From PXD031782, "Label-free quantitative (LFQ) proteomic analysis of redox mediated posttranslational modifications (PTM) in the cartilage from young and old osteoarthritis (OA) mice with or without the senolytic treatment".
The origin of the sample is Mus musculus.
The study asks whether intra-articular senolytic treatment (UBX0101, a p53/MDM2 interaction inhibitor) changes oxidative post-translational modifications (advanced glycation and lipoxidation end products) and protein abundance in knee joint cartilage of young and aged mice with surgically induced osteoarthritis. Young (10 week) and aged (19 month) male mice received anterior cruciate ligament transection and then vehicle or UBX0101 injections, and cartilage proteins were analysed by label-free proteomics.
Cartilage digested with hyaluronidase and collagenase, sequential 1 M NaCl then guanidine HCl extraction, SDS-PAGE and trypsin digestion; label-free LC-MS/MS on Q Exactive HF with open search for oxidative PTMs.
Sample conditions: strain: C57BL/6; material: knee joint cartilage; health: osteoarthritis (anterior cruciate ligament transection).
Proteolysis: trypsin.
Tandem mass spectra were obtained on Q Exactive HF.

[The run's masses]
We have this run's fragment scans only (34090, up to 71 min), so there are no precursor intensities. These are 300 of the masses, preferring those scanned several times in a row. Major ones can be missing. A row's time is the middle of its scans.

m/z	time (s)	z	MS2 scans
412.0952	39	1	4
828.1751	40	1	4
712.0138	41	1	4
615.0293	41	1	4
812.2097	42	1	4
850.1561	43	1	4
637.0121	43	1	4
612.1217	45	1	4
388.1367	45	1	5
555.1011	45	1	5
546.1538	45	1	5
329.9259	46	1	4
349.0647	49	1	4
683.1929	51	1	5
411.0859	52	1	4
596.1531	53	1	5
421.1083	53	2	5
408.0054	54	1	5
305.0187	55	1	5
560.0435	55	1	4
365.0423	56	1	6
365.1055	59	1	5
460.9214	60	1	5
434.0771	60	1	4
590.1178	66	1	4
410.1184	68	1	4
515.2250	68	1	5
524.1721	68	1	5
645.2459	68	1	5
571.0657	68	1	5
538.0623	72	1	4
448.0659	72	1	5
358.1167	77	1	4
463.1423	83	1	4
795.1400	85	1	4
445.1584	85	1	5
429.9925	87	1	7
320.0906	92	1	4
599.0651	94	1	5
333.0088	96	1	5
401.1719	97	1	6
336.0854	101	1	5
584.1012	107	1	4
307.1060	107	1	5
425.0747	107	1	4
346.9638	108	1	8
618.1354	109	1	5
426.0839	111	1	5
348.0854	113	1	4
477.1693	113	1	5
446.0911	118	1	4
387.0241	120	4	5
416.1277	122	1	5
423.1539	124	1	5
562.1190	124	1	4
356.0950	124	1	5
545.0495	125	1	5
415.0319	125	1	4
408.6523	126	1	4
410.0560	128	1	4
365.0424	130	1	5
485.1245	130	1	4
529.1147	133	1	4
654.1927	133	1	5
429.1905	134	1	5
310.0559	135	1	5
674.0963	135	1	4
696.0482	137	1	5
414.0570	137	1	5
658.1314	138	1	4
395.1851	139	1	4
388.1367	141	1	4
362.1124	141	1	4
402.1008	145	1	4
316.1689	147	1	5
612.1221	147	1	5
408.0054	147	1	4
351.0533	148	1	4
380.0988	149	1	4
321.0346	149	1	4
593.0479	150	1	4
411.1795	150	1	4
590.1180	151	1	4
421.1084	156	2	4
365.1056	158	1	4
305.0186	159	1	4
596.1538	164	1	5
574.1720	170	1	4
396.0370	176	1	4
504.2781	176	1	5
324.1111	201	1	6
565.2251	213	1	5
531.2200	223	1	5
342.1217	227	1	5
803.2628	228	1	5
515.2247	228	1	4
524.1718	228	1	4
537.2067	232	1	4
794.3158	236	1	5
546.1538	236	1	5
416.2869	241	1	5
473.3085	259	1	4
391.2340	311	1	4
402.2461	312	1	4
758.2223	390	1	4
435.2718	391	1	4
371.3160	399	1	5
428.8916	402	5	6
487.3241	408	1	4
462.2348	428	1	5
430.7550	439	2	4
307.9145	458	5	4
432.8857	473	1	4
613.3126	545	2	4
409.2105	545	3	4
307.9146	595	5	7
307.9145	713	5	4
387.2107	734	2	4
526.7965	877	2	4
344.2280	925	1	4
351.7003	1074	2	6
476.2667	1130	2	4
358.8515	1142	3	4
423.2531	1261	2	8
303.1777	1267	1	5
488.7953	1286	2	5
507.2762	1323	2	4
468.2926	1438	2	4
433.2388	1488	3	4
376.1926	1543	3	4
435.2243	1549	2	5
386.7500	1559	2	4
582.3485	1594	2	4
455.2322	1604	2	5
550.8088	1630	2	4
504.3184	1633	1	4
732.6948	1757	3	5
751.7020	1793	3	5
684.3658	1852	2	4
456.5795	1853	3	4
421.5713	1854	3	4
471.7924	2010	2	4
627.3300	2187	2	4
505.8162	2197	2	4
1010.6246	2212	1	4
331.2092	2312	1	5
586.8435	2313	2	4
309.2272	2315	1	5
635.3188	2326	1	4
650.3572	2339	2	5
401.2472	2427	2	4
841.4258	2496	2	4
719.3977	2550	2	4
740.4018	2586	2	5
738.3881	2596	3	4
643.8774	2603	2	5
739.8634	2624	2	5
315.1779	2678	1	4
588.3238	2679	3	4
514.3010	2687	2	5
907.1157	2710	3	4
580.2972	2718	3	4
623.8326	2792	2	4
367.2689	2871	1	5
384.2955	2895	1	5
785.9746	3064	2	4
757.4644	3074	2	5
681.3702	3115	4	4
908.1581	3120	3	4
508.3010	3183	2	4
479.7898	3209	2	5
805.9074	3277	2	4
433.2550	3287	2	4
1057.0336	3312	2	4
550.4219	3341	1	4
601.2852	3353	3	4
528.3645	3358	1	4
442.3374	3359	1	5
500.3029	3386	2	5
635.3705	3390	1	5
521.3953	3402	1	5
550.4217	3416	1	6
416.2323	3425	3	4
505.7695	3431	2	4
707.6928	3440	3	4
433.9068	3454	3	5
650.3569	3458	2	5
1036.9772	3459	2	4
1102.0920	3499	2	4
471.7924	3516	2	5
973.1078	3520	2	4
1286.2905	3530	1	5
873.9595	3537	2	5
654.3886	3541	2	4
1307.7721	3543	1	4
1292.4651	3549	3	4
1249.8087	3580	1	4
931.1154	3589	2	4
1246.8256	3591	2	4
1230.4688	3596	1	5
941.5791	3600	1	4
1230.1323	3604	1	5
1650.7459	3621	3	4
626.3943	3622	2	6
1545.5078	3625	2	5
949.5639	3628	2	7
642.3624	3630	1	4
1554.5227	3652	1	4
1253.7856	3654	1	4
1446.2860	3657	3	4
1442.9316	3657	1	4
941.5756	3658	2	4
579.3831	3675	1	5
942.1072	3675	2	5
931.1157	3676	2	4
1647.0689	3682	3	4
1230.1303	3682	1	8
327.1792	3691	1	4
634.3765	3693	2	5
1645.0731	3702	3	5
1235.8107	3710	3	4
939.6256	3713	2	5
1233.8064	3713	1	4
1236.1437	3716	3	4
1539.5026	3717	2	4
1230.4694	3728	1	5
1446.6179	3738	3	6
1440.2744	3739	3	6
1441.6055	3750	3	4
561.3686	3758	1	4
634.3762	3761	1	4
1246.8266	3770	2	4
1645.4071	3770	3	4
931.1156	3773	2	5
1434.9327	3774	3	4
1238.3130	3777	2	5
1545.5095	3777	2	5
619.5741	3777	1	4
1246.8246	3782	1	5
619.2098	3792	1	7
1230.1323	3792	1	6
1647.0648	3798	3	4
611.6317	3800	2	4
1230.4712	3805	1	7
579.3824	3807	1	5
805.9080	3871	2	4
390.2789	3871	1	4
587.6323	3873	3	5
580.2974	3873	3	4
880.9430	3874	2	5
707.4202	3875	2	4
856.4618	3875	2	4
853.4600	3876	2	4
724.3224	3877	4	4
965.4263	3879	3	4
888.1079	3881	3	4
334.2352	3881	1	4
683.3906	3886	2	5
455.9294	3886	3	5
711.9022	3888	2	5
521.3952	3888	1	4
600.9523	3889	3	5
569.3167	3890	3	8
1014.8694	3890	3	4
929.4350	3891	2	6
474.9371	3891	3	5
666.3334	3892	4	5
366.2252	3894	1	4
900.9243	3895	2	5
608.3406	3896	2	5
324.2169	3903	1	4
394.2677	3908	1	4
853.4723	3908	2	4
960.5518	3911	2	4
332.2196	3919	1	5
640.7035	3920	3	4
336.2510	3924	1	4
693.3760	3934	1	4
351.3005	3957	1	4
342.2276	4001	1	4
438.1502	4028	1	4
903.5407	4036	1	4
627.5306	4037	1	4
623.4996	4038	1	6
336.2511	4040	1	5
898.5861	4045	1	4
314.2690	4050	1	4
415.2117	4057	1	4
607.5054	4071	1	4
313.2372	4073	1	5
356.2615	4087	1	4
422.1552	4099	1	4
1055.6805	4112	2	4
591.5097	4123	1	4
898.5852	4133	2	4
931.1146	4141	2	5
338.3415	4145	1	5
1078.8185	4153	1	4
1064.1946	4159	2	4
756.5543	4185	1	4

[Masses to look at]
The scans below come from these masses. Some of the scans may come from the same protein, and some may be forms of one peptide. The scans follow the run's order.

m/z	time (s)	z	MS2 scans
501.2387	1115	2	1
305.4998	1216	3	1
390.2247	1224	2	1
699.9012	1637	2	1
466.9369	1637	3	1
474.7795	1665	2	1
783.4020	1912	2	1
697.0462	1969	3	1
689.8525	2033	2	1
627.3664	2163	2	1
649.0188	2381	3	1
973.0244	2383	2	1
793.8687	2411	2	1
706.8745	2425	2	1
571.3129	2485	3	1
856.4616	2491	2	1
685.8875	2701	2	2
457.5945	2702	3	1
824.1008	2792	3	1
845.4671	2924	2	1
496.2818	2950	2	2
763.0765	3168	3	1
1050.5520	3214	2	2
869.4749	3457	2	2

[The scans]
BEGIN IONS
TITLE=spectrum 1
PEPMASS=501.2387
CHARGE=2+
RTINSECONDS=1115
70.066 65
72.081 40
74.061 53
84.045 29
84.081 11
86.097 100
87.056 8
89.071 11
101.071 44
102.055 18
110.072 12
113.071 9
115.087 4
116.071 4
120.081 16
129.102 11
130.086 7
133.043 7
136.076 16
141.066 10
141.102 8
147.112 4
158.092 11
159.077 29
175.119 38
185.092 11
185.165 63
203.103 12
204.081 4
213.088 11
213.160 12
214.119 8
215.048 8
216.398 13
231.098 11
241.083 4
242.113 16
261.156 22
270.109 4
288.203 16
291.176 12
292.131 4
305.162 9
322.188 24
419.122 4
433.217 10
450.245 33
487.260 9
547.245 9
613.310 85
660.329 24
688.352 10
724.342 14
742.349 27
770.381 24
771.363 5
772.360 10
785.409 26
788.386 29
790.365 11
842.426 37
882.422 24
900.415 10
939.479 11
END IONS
Peptide: TGTEYQFR
Conf.: 0.99
Protein: Titin (Ttn, A2ASS6)
What each peak is:
74.061 → a1
84.045 → immonium E-H2O
101.071 → immonium Q
102.055 → immonium E
120.081 → immonium F
136.076 → immonium Y
141.066 → b2-H2O
158.092 → y1-NH3
159.077 → b2
175.119 → y1
242.113 → b3-H2O
305.162 → y2-NH3
322.188 → y2
433.217 → y3-NH3
450.245 → y3
613.310 → y4
724.342 → y5-H2O
742.349 → y5
882.422 → y7-H2O
900.415 → y7

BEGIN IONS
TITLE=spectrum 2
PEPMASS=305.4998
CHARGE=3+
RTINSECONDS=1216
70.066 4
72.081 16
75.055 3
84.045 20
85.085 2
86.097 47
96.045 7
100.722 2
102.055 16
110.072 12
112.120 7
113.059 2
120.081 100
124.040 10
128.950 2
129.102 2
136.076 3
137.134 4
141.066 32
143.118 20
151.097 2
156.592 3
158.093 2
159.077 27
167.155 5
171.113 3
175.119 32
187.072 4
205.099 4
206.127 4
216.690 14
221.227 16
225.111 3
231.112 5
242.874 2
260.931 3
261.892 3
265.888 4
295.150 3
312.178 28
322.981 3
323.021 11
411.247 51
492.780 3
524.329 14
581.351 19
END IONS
Peptide: GEFGIVHR
Conf.: 0.99
Protein: Titin (Ttn, A2ASS6)
What each peak is:
72.081 → immonium V
84.045 → immonium E-H2O
86.097 → immonium L/I
102.055 → immonium E
110.072 → immonium H
120.081 → immonium F
143.118 → internal GI-CO
156.592 → y2 2+
158.093 → y1-NH3
159.077 → a2
171.113 → internal GI
175.119 → y1
187.072 → b2
205.099 → internal FG
206.127 → y3 2+
295.150 → y2-NH3
312.178 → y2
411.247 → y3
524.329 → y4
581.351 → y5

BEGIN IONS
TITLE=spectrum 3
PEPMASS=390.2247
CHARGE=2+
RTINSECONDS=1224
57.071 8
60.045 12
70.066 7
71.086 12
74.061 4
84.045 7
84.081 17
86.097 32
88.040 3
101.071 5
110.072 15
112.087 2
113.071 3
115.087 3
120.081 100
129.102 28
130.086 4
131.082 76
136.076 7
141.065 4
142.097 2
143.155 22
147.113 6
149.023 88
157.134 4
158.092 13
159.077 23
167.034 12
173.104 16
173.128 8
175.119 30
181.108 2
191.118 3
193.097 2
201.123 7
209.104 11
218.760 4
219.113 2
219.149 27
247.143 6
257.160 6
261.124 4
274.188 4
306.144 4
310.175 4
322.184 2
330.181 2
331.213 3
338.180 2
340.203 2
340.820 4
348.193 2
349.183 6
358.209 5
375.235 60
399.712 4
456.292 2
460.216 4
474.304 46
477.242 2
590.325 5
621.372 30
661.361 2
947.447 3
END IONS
Peptide: SAFVTVR
Conf.: 0.99
Protein: Titin (Ttn, A2ASS6)
What each peak is:
60.045 → a1
74.061 → immonium T
112.087 → immonium R-NH3
120.081 → immonium F
131.082 → a2
141.065 → b2-H2O
158.092 → y1-NH3
159.077 → b2
173.128 → internal VT-CO
175.119 → y1
191.118 → internal AF-CO
201.123 → internal VT
219.113 → internal AF
219.149 → internal FV-CO
247.143 → internal FV
257.160 → y2-NH3
274.188 → y2
306.144 → b3
330.181 → internal FVT-H2O
348.193 → internal FVT
358.209 → y3-NH3
375.235 → y3
456.292 → y4-H2O
474.304 → y4
621.372 → y5

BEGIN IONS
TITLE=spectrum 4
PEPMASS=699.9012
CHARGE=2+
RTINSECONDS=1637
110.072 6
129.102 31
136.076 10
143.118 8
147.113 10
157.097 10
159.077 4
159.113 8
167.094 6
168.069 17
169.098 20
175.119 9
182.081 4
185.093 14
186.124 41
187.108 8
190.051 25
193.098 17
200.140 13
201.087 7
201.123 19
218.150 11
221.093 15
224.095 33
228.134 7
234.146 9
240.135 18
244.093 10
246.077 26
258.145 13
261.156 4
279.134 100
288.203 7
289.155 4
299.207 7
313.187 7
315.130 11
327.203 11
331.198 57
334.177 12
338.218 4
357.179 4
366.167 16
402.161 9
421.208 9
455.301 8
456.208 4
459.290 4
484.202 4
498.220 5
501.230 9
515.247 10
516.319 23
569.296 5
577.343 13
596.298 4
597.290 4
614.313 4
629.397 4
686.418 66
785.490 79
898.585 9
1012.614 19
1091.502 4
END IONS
Peptide: VSAENIVGIGKPSK
Conf.: 0.99
Protein: Titin (Ttn, A2ASS6)
What each peak is:
129.102 → y1-H2O
147.113 → y1
159.113 → a2
169.098 → b2-H2O
187.108 → b2
228.134 → internal GIG
234.146 → y2
240.135 → b3-H2O
258.145 → b3
299.207 → internal IGK
313.187 → y3-H2O
315.130 → internal AEN
327.203 → internal NIV
331.198 → y3
357.179 → internal ENI
402.161 → internal SAEN
459.290 → y4
484.202 → b5-NH3
501.230 → b5
516.319 → y5
596.298 → b6-H2O
597.290 → b6-NH3
614.313 → b6
629.397 → y6
686.418 → y7
785.490 → y8
898.585 → y9
1012.614 → y10

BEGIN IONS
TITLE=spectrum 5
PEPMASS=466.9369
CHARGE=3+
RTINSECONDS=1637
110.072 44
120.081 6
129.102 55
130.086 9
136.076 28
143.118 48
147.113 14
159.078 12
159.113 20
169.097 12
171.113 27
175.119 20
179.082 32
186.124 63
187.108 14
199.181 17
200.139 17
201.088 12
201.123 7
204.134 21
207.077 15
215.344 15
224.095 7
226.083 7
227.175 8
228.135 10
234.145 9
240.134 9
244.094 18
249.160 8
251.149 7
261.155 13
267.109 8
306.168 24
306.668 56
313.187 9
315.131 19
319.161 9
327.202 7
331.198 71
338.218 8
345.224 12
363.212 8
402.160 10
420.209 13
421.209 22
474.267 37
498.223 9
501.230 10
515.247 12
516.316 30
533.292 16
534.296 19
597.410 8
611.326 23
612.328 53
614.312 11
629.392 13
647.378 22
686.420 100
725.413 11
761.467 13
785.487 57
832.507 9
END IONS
Same neutral mass as scan 4, in a different charge state and at about the same time. Shared peaks include that scan's b6, y1, y2, y3, y5, y6, y7 and y8.
Peptide: VSAENIVGIGKPSK
Conf.: 0.99
Protein: Titin (Ttn, A2ASS6)
What each peak is:
129.102 → y1-H2O
130.086 → y1-NH3
147.113 → y1
159.113 → a2
169.097 → b2-H2O
187.108 → b2
228.135 → internal GIG
234.145 → y2
240.134 → b3-H2O
313.187 → y3-H2O
315.131 → internal AEN
327.202 → internal NIV
331.198 → y3
402.160 → internal SAEN
501.230 → b5
516.316 → y5
614.312 → b6
629.392 → y6
686.420 → y7
785.487 → y8

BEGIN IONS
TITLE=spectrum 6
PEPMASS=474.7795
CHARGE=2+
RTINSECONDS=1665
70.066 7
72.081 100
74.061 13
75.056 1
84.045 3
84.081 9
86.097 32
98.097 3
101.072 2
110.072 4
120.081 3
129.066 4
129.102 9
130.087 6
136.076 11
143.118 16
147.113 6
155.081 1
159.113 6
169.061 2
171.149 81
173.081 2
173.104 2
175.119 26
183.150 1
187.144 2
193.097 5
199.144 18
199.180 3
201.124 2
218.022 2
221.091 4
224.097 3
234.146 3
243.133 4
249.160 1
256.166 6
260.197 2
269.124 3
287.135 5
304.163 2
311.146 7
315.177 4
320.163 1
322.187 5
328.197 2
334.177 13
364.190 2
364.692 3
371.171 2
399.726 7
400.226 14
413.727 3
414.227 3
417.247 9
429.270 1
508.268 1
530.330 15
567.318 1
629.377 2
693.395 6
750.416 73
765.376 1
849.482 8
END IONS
Peptide: VVGYIIER
Conf.: 0.99
Protein: Titin (Ttn, A2ASS6)
What each peak is:
72.081 → immonium V
84.045 → immonium E-H2O
86.097 → immonium L/I
136.076 → immonium Y
171.149 → a2
175.119 → y1
193.097 → internal GY-CO
199.144 → b2
221.091 → internal GY
243.133 → internal IE
256.166 → b3
287.135 → y2-NH3
304.163 → y2
320.163 → internal VGY
334.177 → internal GYI
417.247 → y3
530.330 → y4
693.395 → y5
750.416 → y6
849.482 → y7

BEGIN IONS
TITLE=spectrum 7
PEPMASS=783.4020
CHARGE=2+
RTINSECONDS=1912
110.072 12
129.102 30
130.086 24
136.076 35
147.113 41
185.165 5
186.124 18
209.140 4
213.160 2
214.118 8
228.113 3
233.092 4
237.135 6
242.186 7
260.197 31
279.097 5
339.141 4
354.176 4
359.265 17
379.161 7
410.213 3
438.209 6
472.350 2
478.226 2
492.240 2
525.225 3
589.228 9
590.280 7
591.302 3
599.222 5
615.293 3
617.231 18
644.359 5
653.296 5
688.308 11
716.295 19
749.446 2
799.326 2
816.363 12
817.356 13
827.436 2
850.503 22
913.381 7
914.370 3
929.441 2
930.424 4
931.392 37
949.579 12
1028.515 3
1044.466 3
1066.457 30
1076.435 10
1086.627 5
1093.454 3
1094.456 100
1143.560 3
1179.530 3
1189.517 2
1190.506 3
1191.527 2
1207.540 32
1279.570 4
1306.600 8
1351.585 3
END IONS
Peptide: YDGGSHVTNYIVLK
Conf.: 0.99
Protein: Titin (Ttn, A2ASS6)
What each peak is:
110.072 → immonium H
129.102 → y1-H2O
130.086 → y1-NH3
136.076 → immonium Y
147.113 → y1
185.165 → internal IV-CO
209.140 → internal HV-CO
213.160 → internal IV
237.135 → internal HV
242.186 → y2-H2O
260.197 → y2
279.097 → b2
339.141 → internal GGSH
359.265 → y3
379.161 → internal TNY
472.350 → y4
478.226 → internal VTNY
599.222 → b6-H2O
617.231 → b6
644.359 → y12 2+
688.308 → a7
716.295 → b7
749.446 → y6
799.326 → b8-H2O
817.356 → b8
850.503 → y7
913.381 → b9-H2O
914.370 → b9-NH3
931.392 → b9
949.579 → y8
1066.457 → a10
1076.435 → b10-H2O
1086.627 → y9
1094.456 → b10
1189.517 → b11-H2O
1190.506 → b11-NH3
1207.540 → b11
1306.600 → b12

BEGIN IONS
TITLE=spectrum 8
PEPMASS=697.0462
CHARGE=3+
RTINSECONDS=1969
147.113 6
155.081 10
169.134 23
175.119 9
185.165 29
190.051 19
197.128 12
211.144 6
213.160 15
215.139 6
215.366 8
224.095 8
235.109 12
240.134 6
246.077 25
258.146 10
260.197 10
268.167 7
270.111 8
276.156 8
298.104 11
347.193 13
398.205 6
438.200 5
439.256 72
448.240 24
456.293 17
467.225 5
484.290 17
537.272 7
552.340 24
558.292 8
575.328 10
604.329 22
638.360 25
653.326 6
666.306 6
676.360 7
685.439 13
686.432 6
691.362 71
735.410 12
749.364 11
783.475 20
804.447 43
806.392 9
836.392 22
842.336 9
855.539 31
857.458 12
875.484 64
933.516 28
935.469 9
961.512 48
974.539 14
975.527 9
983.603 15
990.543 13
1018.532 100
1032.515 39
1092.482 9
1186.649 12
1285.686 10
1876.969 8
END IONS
Peptide: VLDRPGPPEGPVAISGVTAEK
Conf.: 0.99
Protein: Titin (Ttn, A2ASS6)
What each peak is:
147.113 → y1
155.081 → internal PG
169.134 → internal PV-CO
185.165 → a2
197.128 → internal PV
213.160 → b2
258.146 → y2-H2O
268.167 → internal PVA
276.156 → y2
347.193 → y3
448.240 → y4
456.293 → a4
484.290 → b4
558.292 → b11 2+
604.329 → y6
638.360 → b6
691.362 → y7
735.410 → b7
804.447 → y8
875.484 → y9
933.516 → a9
961.512 → b9
974.539 → y10
1018.532 → b10
1285.686 → b13
1876.969 → y19

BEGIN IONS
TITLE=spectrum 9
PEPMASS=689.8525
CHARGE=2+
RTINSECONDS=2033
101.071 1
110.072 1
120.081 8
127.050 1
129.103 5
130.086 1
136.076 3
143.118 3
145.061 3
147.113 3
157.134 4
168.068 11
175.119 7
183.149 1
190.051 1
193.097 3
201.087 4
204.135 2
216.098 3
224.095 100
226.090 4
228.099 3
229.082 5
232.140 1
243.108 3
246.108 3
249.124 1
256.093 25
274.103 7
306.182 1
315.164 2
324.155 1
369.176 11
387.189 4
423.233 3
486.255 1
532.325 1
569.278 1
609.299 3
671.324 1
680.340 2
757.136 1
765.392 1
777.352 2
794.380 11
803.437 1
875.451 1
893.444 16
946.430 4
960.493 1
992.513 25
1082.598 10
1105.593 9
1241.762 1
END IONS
Peptide: [+57.0215]-DTIVVNAGETFR
Conf.: 0.65
Protein: Titin (Ttn, A2ASS6), if the peptide is right
What each peak is:
120.081 → immonium F
145.061 → a1
175.119 → y1
243.108 → internal NAG
246.108 → a2
249.124 → internal TF
256.093 → b2-H2O
274.103 → b2
369.176 → b3-H2O
387.189 → b3
423.233 → y3
486.255 → b4
609.299 → y5
680.340 → y6
777.352 → y7-NH3
794.380 → y7
875.451 → y8-H2O
893.444 → y8
992.513 → y9
1105.593 → y10

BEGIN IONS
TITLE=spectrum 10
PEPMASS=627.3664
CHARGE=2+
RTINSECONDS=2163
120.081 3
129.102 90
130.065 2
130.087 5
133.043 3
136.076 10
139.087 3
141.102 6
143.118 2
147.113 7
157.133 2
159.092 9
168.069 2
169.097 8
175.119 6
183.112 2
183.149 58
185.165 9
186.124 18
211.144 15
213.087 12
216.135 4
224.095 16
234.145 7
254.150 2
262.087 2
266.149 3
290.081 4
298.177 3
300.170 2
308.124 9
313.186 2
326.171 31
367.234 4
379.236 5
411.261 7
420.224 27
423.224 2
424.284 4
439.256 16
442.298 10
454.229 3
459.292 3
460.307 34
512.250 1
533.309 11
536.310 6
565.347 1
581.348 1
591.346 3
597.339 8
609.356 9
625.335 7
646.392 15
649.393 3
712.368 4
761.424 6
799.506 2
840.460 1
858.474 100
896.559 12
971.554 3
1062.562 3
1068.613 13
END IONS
Peptide: GKPIPDIIWSK
Conf.: 0.99
Protein: Titin (Ttn, A2ASS6)
What each peak is:
129.102 → y1-H2O
130.087 → y1-NH3
147.113 → y1
159.092 → immonium W
169.097 → b2-NH3
186.124 → b2
216.135 → y2-H2O
234.145 → y2
266.149 → b3-NH3
326.171 → internal IPD
379.236 → b4-NH3
420.224 → y3
423.224 → internal PIPD
439.256 → internal IPDI
533.309 → y4
536.310 → internal PIPDI
625.335 → internal PDIIW
646.392 → y5
649.393 → internal PIPDII
712.368 → internal PDIIWS
761.424 → y6
840.460 → y7-H2O
858.474 → y7
971.554 → y8
1068.613 → y9

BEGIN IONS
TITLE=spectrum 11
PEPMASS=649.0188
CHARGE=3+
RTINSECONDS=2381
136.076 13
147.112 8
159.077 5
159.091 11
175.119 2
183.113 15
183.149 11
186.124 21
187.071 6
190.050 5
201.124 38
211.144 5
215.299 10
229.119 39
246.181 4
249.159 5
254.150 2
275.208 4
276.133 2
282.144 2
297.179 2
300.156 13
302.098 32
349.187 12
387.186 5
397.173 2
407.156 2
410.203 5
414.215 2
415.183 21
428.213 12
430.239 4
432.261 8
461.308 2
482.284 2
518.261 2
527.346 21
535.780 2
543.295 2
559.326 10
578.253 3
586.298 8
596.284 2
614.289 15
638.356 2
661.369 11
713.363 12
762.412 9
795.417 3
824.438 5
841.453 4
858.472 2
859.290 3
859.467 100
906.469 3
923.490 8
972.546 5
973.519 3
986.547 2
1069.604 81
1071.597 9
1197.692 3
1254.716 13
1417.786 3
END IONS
Peptide: IDADIYGKPIPTTQWVK
Conf.: 0.99
Protein: Titin (Ttn, A2ASS6)
What each peak is:
136.076 → immonium Y
147.112 → y1
159.077 → internal DA-CO
159.091 → immonium W
183.149 → internal PI-CO
186.124 → internal GK
187.071 → internal DA
201.124 → a2
211.144 → internal PI
229.119 → b2
246.181 → y2
282.144 → b3-H2O
300.156 → b3
302.098 → internal DAD
349.187 → internal YGK
387.186 → a4
397.173 → b4-H2O
414.215 → internal QWV
415.183 → b4
428.213 → internal PTTQ
430.239 → y7 2+
432.261 → y3
543.295 → y4-NH3
614.289 → internal PTTQW
661.369 → y5
713.363 → internal PTTQWV
762.412 → y6
841.453 → y7-H2O
859.467 → y7
972.546 → y8
1069.604 → y9
1197.692 → y10
1254.716 → y11
1417.786 → y12

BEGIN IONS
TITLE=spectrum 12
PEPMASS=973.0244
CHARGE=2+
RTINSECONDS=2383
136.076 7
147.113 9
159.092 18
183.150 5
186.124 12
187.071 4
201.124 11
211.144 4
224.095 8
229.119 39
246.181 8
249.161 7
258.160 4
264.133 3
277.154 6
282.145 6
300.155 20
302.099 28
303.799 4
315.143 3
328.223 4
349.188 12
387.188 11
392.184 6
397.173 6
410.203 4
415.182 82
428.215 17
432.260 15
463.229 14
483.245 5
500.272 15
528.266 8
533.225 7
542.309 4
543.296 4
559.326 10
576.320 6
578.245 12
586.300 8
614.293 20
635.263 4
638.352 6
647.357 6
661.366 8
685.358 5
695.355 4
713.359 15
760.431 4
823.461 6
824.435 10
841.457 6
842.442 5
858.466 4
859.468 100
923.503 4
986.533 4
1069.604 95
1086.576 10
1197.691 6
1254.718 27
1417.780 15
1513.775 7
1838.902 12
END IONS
Same neutral mass as scan 11, at another charge and at about the same time. Shared peaks include that scan's y2, y3, y5, y7, y9, y10, y11 and y12.
Peptide: IDADIYGKPIPTTQWVK
Conf.: 0.99
Protein: Titin (Ttn, A2ASS6)
What each peak is:
136.076 → immonium Y
147.113 → y1
159.092 → immonium W
183.150 → internal PI-CO
186.124 → internal GK
187.071 → internal DA
201.124 → a2
211.144 → internal PI
229.119 → b2
246.181 → y2
249.161 → internal IY-CO
277.154 → internal IY
282.145 → b3-H2O
300.155 → b3
302.099 → internal DAD
315.143 → internal QW
349.188 → internal YGK
387.188 → a4
392.184 → internal DIY
397.173 → b4-H2O
415.182 → b4
428.215 → internal PTTQ
432.260 → y3
500.272 → a5
528.266 → b5
542.309 → y4-H2O
543.296 → y4-NH3
614.293 → internal PTTQW
638.352 → internal PIPTTQ
661.366 → y5
713.359 → internal PTTQWV
841.457 → y7-H2O
842.442 → y7-NH3
859.468 → y7
1069.604 → y9
1086.576 → b10
1197.691 → y10
1254.718 → y11
1417.780 → y12

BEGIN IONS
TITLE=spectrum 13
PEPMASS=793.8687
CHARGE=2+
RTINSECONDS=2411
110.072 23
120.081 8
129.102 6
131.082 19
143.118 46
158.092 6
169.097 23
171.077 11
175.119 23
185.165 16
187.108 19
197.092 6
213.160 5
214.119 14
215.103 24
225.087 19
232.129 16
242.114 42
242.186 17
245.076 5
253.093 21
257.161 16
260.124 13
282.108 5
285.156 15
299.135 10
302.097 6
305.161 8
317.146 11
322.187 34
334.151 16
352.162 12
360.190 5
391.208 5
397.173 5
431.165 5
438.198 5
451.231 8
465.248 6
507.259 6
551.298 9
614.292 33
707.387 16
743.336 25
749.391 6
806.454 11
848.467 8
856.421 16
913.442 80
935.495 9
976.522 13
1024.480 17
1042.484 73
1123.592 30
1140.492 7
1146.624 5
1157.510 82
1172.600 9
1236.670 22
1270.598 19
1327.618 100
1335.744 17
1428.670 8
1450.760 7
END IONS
Peptide: [+57.0215]-TTGLDEGLEYEFR
Conf.: 0.85
Protein: Titin (Ttn, A2ASS6)
What each peak is:
120.081 → immonium F
131.082 → a1
158.092 → y1-NH3
175.119 → y1
232.129 → a2
242.114 → b2-H2O
245.076 → internal DE
260.124 → b2
299.135 → b3-H2O
302.097 → internal DEG
305.161 → y2-NH3
317.146 → b3
322.187 → y2
451.231 → y3
614.292 → y4
743.336 → y5
856.421 → y6
913.442 → y7
1024.480 → y8-H2O
1042.484 → y8
1140.492 → y9-NH3
1157.510 → y9
1270.598 → y10
1327.618 → y11
1428.670 → y12

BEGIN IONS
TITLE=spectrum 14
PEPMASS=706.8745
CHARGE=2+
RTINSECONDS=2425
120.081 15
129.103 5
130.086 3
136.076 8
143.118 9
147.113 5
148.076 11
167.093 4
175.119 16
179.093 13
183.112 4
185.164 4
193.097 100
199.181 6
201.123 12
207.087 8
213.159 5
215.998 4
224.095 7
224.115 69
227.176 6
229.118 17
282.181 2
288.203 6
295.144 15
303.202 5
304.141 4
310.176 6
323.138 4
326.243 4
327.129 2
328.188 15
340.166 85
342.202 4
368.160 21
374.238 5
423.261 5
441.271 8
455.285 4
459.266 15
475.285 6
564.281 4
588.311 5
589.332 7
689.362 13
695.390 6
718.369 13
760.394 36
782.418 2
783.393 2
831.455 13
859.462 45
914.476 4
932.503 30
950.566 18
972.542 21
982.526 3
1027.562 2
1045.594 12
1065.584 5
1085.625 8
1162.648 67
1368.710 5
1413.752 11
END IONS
Peptide: [+57.0215]-YFLTLENTAGVK
Conf.: 0.65
Protein: Titin (Ttn, A2ASS6), if the peptide is right
What each peak is:
120.081 → immonium F
129.103 → y1-H2O
130.086 → y1-NH3
136.076 → immonium Y
147.113 → y1
193.097 → a1
303.202 → y3
340.166 → a2
368.160 → b2
374.238 → y4
475.285 → y5
564.281 → b4-H2O
588.311 → y11-NH3 2+
589.332 → y6
718.369 → y7
831.455 → y8
932.503 → y9
1027.562 → y10-H2O
1045.594 → y10

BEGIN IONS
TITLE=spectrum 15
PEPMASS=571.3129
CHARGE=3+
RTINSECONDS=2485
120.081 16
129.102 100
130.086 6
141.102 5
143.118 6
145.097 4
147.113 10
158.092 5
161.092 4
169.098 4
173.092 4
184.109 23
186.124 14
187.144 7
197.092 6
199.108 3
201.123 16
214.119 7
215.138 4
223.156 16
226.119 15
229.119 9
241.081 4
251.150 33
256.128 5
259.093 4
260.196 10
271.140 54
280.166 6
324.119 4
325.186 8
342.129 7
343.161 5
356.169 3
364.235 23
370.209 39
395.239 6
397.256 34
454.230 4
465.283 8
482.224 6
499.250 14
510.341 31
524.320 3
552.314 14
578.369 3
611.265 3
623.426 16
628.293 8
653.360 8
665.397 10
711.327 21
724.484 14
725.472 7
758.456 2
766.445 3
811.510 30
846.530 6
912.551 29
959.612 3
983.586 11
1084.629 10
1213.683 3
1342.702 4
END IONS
Peptide: [+57.0215]-VNVEETATSTILHIK
Conf.: 0.75
Protein: Titin (Ttn, A2ASS6), if the peptide is right
What each peak is:
129.102 → a1
130.086 → y1-NH3
145.097 → internal TA-CO
147.113 → y1
173.092 → internal TA
186.124 → internal NV-CO
187.144 → internal TI-CO
201.123 → internal VE-CO
214.119 → internal NV
215.138 → internal TI
223.156 → internal LH-CO
229.119 → internal VE
241.081 → internal EE-H2O
251.150 → internal LH
259.093 → internal EE
260.196 → y2
271.140 → b2
343.161 → internal NVE
364.235 → internal ILH
370.209 → b3
397.256 → y3
465.283 → internal TILH
482.224 → b4-NH3
499.250 → b4
510.341 → y4
611.265 → b5-NH3
623.426 → y5
628.293 → b5
711.327 → b6-H2O
811.510 → y7
912.551 → y8
983.586 → y9
1084.629 → y10
1213.683 → y11

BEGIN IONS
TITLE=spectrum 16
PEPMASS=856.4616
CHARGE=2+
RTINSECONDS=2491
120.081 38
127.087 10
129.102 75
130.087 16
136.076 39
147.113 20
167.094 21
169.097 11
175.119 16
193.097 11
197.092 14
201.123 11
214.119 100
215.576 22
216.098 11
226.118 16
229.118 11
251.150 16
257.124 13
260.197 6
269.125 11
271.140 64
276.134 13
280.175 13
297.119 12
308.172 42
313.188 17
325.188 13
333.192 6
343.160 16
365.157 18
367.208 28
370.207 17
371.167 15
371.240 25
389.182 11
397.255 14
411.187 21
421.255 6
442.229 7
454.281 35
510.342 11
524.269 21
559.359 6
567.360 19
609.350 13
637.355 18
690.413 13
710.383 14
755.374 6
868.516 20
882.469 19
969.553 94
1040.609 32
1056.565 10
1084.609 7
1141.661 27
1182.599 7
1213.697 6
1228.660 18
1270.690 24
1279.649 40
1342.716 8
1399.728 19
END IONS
Peptide: VNVEETATSTILH[+57.0215]IK
Conf.: 0.65
Protein: Titin (Ttn, A2ASS6), if the peptide is right
What each peak is:
129.102 → y1-H2O
130.087 → y1-NH3
147.113 → y1
197.092 → b2-NH3
214.119 → b2
260.197 → y2
313.188 → b3
343.160 → internal NVE
421.255 → internal ILH[+57.0215]
442.229 → b4
454.281 → y3
567.360 → y4
868.516 → y7
1040.609 → y9
1141.661 → y10
1270.690 → y11
1399.728 → y12

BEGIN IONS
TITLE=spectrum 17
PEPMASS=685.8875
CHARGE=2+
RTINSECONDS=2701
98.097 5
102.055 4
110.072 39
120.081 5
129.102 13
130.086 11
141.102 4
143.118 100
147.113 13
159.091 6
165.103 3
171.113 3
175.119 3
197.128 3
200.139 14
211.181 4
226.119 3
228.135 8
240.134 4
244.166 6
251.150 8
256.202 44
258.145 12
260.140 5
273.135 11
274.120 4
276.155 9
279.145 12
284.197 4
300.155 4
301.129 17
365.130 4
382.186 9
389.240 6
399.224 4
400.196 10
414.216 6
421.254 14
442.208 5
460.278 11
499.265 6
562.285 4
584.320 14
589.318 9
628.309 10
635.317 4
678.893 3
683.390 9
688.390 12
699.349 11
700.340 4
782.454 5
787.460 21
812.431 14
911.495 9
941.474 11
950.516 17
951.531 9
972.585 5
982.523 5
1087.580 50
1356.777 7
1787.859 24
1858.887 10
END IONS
Peptide: [+57.0215]-IIHYVVEALEK
Conf.: 0.85
Protein: Titin (Ttn, A2ASS6)
What each peak is:
102.055 → immonium E
110.072 → immonium H
129.102 → y1-H2O
130.086 → y1-NH3
143.118 → a1
147.113 → y1
171.113 → b1
251.150 → internal IH
256.202 → a2
258.145 → y2-H2O
273.135 → internal HY-CO
276.155 → y2
284.197 → b2
300.155 → internal VEA
301.129 → internal HY
389.240 → y3
399.224 → internal VVEA
400.196 → internal HYV
414.216 → internal IHY
421.254 → b3
460.278 → y4
499.265 → internal HYVV
584.320 → b4
589.318 → y5
683.390 → b5
688.390 → y6
782.454 → b6
787.460 → y7
911.495 → b7
950.516 → y8
982.523 → b8
1087.580 → y9

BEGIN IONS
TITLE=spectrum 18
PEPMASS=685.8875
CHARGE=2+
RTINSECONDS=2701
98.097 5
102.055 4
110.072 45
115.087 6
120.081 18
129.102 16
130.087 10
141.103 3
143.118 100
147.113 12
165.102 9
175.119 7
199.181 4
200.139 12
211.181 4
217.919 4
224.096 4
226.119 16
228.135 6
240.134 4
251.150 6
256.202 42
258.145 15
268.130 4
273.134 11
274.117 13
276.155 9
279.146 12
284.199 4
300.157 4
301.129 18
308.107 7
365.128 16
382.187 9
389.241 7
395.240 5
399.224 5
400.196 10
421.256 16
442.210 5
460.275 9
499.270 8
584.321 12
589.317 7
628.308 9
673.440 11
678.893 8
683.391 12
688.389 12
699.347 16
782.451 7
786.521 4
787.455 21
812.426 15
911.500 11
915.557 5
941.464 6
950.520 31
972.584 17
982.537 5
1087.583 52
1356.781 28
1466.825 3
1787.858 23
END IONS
The same precursor as scan 17 and at about the same time. The peaks in common include scan 17's y2, y3, y4, y5, y6, y7, y8 and y9.
Peptide: [+57.0215]-IIHYVVEALEK
Conf.: 0.65
Protein: Titin (Ttn, A2ASS6), if the peptide is right
What each peak is:
102.055 → immonium E
110.072 → immonium H
129.102 → y1-H2O
130.087 → y1-NH3
143.118 → a1
147.113 → y1
251.150 → internal IH
256.202 → a2
258.145 → y2-H2O
273.134 → internal HY-CO
276.155 → y2
284.199 → b2
300.157 → internal VEA
301.129 → internal HY
389.241 → y3
399.224 → internal VVEA
400.196 → internal HYV
421.256 → b3
460.275 → y4
499.270 → internal HYVV
584.321 → b4
589.317 → y5
683.391 → b5
688.389 → y6
782.451 → b6
787.455 → y7
911.500 → b7
950.520 → y8
982.537 → b8
1087.583 → y9

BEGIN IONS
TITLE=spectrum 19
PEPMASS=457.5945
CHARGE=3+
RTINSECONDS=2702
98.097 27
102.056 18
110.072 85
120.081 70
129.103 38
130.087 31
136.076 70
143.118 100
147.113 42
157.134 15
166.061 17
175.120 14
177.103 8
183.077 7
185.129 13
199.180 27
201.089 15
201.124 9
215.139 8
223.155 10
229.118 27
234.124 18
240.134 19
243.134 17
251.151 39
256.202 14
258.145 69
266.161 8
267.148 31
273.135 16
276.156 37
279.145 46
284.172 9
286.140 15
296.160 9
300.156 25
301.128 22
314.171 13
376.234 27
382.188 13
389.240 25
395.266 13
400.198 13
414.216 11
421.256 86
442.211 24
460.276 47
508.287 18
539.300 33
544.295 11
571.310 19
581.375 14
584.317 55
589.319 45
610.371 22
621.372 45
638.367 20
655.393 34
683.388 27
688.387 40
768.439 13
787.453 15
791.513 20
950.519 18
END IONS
The same neutral mass as scan 17, in a different charge state and at about the same time. The peaks in common include scan 17's y1, y2, y3, y4, y5, y6, y7 and y8.
Peptide: [+57.0215]-IIHYVVEALEK
Conf.: 0.70
Protein: Titin (Ttn, A2ASS6), if the peptide is right
What each peak is:
102.056 → immonium E
110.072 → immonium H
129.103 → y1-H2O
130.087 → y1-NH3
136.076 → immonium Y
143.118 → a1
147.113 → y1
157.134 → internal AL-CO
183.077 → internal EA-H2O
185.129 → internal AL
201.089 → internal EA
201.124 → internal VE-CO
215.139 → internal LE-CO
223.155 → internal IH-CO
229.118 → internal VE
243.134 → internal LE
251.151 → internal IH
256.202 → a2
258.145 → y2-H2O
273.135 → internal HY-CO
276.156 → y2
296.160 → internal EAL-H2O
300.156 → internal VEA
301.128 → internal HY
314.171 → internal EAL
389.240 → y3
400.198 → internal HYV
414.216 → internal IHY
421.256 → b3
460.276 → y4
544.295 → y9 2+
571.310 → y5-H2O
584.317 → b4
589.319 → y5
655.393 → a5
683.388 → b5
688.387 → y6
787.453 → y7
950.519 → y8

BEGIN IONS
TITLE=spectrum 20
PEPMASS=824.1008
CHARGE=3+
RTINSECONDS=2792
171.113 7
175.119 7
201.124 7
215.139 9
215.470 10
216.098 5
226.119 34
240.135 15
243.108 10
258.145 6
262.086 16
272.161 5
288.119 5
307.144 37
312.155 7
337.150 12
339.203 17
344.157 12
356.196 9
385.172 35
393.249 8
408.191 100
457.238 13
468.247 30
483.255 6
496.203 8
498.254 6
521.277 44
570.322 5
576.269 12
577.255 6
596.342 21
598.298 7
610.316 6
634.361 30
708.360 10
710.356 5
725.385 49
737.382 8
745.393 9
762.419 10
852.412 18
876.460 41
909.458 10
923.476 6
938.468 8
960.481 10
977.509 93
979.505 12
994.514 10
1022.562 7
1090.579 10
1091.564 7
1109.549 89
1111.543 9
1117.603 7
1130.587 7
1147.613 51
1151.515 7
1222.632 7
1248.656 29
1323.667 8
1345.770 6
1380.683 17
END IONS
Peptide: KEPQIEPTADLTGITNQLITC[+57.0215]K
Conf.: 0.99
Protein: Titin (Ttn, A2ASS6)
What each peak is:
171.113 → internal GI
215.139 → internal LT
216.098 → internal TN
226.119 → internal PQ
240.135 → b2-H2O
243.108 → internal NQ
258.145 → b2
262.086 → internal TC[+57.0215]
272.161 → internal LTG
288.119 → internal TAD
307.144 → y2
339.203 → internal PQI
344.157 → internal TNQ
356.196 → internal NQL
385.172 → internal PTAD
408.191 → y3
457.238 → internal ITNQ
468.247 → internal EPQI
483.255 → b4
498.254 → internal PTADL
521.277 → y4
596.342 → b5
634.361 → y5
708.360 → b6-NH3
725.385 → b6
745.393 → y6-NH3
762.419 → y6
876.460 → y7
923.476 → b8
960.481 → y8-NH3
977.509 → y8
994.514 → b9
1090.579 → y9
1109.549 → b10
1130.587 → y10-NH3
1147.613 → y10
1222.632 → b11
1248.656 → y11
1323.667 → b12
1380.683 → b13

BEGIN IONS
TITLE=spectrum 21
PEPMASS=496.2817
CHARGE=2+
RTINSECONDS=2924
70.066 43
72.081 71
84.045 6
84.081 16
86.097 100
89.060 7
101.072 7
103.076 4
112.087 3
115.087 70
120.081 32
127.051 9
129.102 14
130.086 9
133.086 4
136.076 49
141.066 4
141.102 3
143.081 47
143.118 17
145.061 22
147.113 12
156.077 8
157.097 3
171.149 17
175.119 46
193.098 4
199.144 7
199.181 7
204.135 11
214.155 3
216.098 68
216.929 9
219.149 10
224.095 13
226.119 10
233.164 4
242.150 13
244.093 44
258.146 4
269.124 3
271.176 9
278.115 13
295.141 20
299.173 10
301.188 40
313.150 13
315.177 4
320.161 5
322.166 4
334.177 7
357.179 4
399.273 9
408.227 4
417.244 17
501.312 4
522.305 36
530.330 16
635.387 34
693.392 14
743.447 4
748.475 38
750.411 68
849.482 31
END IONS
Against scan 6, this peptide measures about 43.00 Da heavier. Recurring here: that scan's y1, y3, y4, y5, y6 and y7. Shifted by that mass: scan 6's b2 to 242.150, b3 to 299.173.
Peptide: [+43.0058]-VVGYIIER
Conf.: 0.85
Protein: Titin (Ttn, A2ASS6)
What each peak is:
72.081 → immonium V
84.045 → immonium E-H2O
86.097 → immonium L/I
112.087 → immonium R-NH3
115.087 → a1
129.102 → internal VG-CO
136.076 → immonium Y
143.081 → b1
157.097 → internal VG
175.119 → y1
214.155 → a2
242.150 → b2
271.176 → a3
299.173 → b3
320.161 → internal VGY
334.177 → internal GYI
417.244 → y3
530.330 → y4
693.392 → y5
750.411 → y6
849.482 → y7

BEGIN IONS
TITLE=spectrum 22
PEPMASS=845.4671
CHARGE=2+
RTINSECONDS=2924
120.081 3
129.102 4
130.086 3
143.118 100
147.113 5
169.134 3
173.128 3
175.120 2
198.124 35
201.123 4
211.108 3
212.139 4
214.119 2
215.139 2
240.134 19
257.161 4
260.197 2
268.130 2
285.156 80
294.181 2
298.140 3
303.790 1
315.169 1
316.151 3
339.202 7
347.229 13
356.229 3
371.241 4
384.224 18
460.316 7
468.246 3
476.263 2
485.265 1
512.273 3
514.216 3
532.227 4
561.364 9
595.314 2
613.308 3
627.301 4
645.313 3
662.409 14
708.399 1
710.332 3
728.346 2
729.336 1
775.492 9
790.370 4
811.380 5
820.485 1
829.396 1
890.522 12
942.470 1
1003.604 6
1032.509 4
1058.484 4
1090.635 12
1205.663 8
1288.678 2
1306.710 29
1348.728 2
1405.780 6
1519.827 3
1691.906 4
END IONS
Peptide: [+57.0215]-INVTDSLDLTTLSIK
Conf.: 0.85
Protein: Titin (Ttn, A2ASS6)
What each peak is:
129.102 → y1-H2O
130.086 → y1-NH3
143.118 → a1
147.113 → y1
173.128 → internal VT-CO
201.123 → internal VT
214.119 → internal NV
215.139 → internal LT
257.161 → a2
260.197 → y2
268.130 → b2-NH3
285.156 → b2
298.140 → internal VTD-H2O
315.169 → internal NVT
316.151 → internal VTD
347.229 → y3
356.229 → a3
384.224 → b3
460.316 → y4
468.246 → b4-NH3
561.364 → y5
662.409 → y6
775.492 → y7
890.522 → y8
1003.604 → y9
1090.635 → y10
1205.663 → y11
1306.710 → y12
1405.780 → y13
1519.827 → y14

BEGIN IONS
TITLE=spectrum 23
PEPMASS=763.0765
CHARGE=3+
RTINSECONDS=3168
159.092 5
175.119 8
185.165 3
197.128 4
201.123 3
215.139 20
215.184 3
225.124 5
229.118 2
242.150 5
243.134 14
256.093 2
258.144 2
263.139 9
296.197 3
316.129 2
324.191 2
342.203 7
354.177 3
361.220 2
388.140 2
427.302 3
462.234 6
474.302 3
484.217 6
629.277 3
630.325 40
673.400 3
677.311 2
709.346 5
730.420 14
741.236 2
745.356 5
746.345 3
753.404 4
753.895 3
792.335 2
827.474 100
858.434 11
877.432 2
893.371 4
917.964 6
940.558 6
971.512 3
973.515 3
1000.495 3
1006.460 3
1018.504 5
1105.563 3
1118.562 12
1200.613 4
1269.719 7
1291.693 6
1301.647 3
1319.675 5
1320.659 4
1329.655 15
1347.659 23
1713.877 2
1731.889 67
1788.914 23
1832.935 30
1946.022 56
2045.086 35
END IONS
Peptide: ELVITPEVDLSEIPGAQISVR and a sodium ion in place of a proton (+21.982 Da), position not fixed by the fragments
Conf.: 0.90
Protein: Titin (Ttn, A2ASS6)
What each peak is:
175.119 → y1
201.123 → internal LS
215.139 → a2
225.124 → b2-H2O
229.118 → internal EV
242.150 → internal QI
243.134 → b2
324.191 → b3-H2O
342.203 → b3
354.177 → internal PGAQ
361.220 → y3
474.302 → y4
673.400 → y6
730.420 → y7
753.404 → y14 2+
827.474 → y8
940.558 → y9
973.515 → y18 2+
1000.495 → b9-H2O
1018.504 → b9
1200.613 → b11-H2O
1269.719 → y12
1319.675 → a12
1329.655 → b12-H2O
1347.659 → b12
1713.877 → y16-H2O
1731.889 → y16
1832.935 → y17
1946.022 → y18
2045.086 → y19

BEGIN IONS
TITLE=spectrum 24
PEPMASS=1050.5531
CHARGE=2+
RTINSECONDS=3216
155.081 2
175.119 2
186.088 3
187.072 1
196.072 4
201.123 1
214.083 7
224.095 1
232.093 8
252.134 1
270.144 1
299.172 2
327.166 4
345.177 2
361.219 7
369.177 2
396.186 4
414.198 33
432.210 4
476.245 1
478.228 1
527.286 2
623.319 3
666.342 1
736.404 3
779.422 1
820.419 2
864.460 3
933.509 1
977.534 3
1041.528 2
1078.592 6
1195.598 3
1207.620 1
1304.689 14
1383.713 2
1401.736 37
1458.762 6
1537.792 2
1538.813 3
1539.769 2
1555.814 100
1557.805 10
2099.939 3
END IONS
Peptide: [+57.0215]-SSISIPGPPETLQIFDVSR
Conf.: 0.70
Protein: Titin (Ttn, A2ASS6), if the peptide is right
What each peak is:
155.081 → internal PG
175.119 → y1
201.123 → internal SI
214.083 → b2-H2O
232.093 → b2
252.134 → internal PGP
327.166 → b3-H2O
345.177 → b3
361.219 → y3
414.198 → b4-H2O
432.210 → b4
476.245 → y4
478.228 → internal PGPPE
527.286 → b5-H2O
623.319 → y5
666.342 → internal PPETLQ
736.404 → y6
864.460 → y7
977.534 → y8
1078.592 → y9
1207.620 → y10
1304.689 → y11
1383.713 → y12-H2O
1401.736 → y12
1458.762 → y13
1537.792 → y14-H2O
1555.814 → y14

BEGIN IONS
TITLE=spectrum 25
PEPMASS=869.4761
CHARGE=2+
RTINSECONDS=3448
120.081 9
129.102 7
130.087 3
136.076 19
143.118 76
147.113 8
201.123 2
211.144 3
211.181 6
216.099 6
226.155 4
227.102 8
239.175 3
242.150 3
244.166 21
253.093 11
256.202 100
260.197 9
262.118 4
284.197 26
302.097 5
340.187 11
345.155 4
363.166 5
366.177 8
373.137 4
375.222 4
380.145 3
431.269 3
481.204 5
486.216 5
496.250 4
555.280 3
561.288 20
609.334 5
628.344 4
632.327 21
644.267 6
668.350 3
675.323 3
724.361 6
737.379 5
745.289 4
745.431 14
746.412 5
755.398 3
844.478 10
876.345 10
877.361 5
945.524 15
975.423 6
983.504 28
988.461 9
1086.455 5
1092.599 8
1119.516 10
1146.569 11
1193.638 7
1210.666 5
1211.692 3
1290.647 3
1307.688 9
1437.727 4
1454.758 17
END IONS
Peptide: [+57.0215]-LLFNTFTVLAGEDLK
Conf.: 0.60
Protein: Titin (Ttn, A2ASS6), if the peptide is right
What each peak is:
120.081 → immonium F
129.102 → y1-H2O
130.087 → y1-NH3
143.118 → a1
147.113 → y1
201.123 → internal TV
216.099 → internal NT
242.150 → internal LAG
256.202 → a2
260.197 → y2
262.118 → internal FN
284.197 → b2
302.097 → internal GED
345.155 → internal FNT-H2O
363.166 → internal FNT
373.137 → internal AGED
375.222 → y3
431.269 → b3
561.288 → y5
628.344 → b5-H2O
632.327 → y6
844.478 → y8
945.524 → y9
1092.599 → y10
1193.638 → y11
1290.647 → y12-NH3
1307.688 → y12
1437.727 → y13-NH3
1454.758 → y13

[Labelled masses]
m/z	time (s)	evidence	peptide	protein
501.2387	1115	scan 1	TGTEYQFR	Ttn
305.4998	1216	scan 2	GEFGIVHR	Ttn
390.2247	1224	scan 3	SAFVTVR	Ttn
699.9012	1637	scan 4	VSAENIVGIGKPSK	Ttn
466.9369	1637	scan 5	VSAENIVGIGKPSK	Ttn
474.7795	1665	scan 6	VVGYIIER	Ttn
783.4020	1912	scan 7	YDGGSHVTNYIVLK	Ttn
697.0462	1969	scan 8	VLDRPGPPEGPVAISGVTAEK	Ttn
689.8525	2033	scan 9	[+57.0215]-DTIVVNAGETFR (uncertain)	Ttn, if the peptide is right
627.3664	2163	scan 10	GKPIPDIIWSK	Ttn
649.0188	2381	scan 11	IDADIYGKPIPTTQWVK	Ttn
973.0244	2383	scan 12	IDADIYGKPIPTTQWVK	Ttn
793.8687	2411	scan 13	[+57.0215]-TTGLDEGLEYEFR	Ttn
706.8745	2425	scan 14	[+57.0215]-YFLTLENTAGVK (uncertain)	Ttn, if the peptide is right
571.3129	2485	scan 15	[+57.0215]-VNVEETATSTILHIK (uncertain)	Ttn, if the peptide is right
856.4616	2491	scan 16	VNVEETATSTILH[+57.0215]IK (uncertain)	Ttn, if the peptide is right
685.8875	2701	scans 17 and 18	[+57.0215]-IIHYVVEALEK	Ttn
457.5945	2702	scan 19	[+57.0215]-IIHYVVEALEK (uncertain)	Ttn, if the peptide is right
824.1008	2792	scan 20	KEPQIEPTADLTGITNQLITC[+57.0215]K	Ttn
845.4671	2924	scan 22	[+57.0215]-INVTDSLDLTTLSIK	Ttn
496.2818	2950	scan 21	[+43.0058]-VVGYIIER	Ttn
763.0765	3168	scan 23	ELVITPEVDLSEIPGAQISVR plus a sodium ion in place of a proton (+21.982 Da), site not determined	Ttn
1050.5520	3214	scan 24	[+57.0215]-SSISIPGPPETLQIFDVSR (uncertain)	Ttn, if the peptide is right
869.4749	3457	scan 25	[+57.0215]-LLFNTFTVLAGEDLK (uncertain)	Ttn, if the peptide is right

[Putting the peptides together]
- Scans 1, 2, 3, 4, 5, 6, 7, 8, 10, 11, 12, 13, 17, 20, 21, 22 and 23: 14 peptides of Titin (Ttn, A2ASS6). These scans cover residues 24204-24217, 24352-24368, 24422-24442, 24812-24818, 25065-25079, 25178-25185, 26355-26367, 26522-26532, 28195-28205, 28385-28398, 29345-29365, 30428-30449, 30759-30766 and 33049-33056 of its 35213 residues. Scans 9, 14, 15, 16, 18, 19, 24 and 25 may belong here too.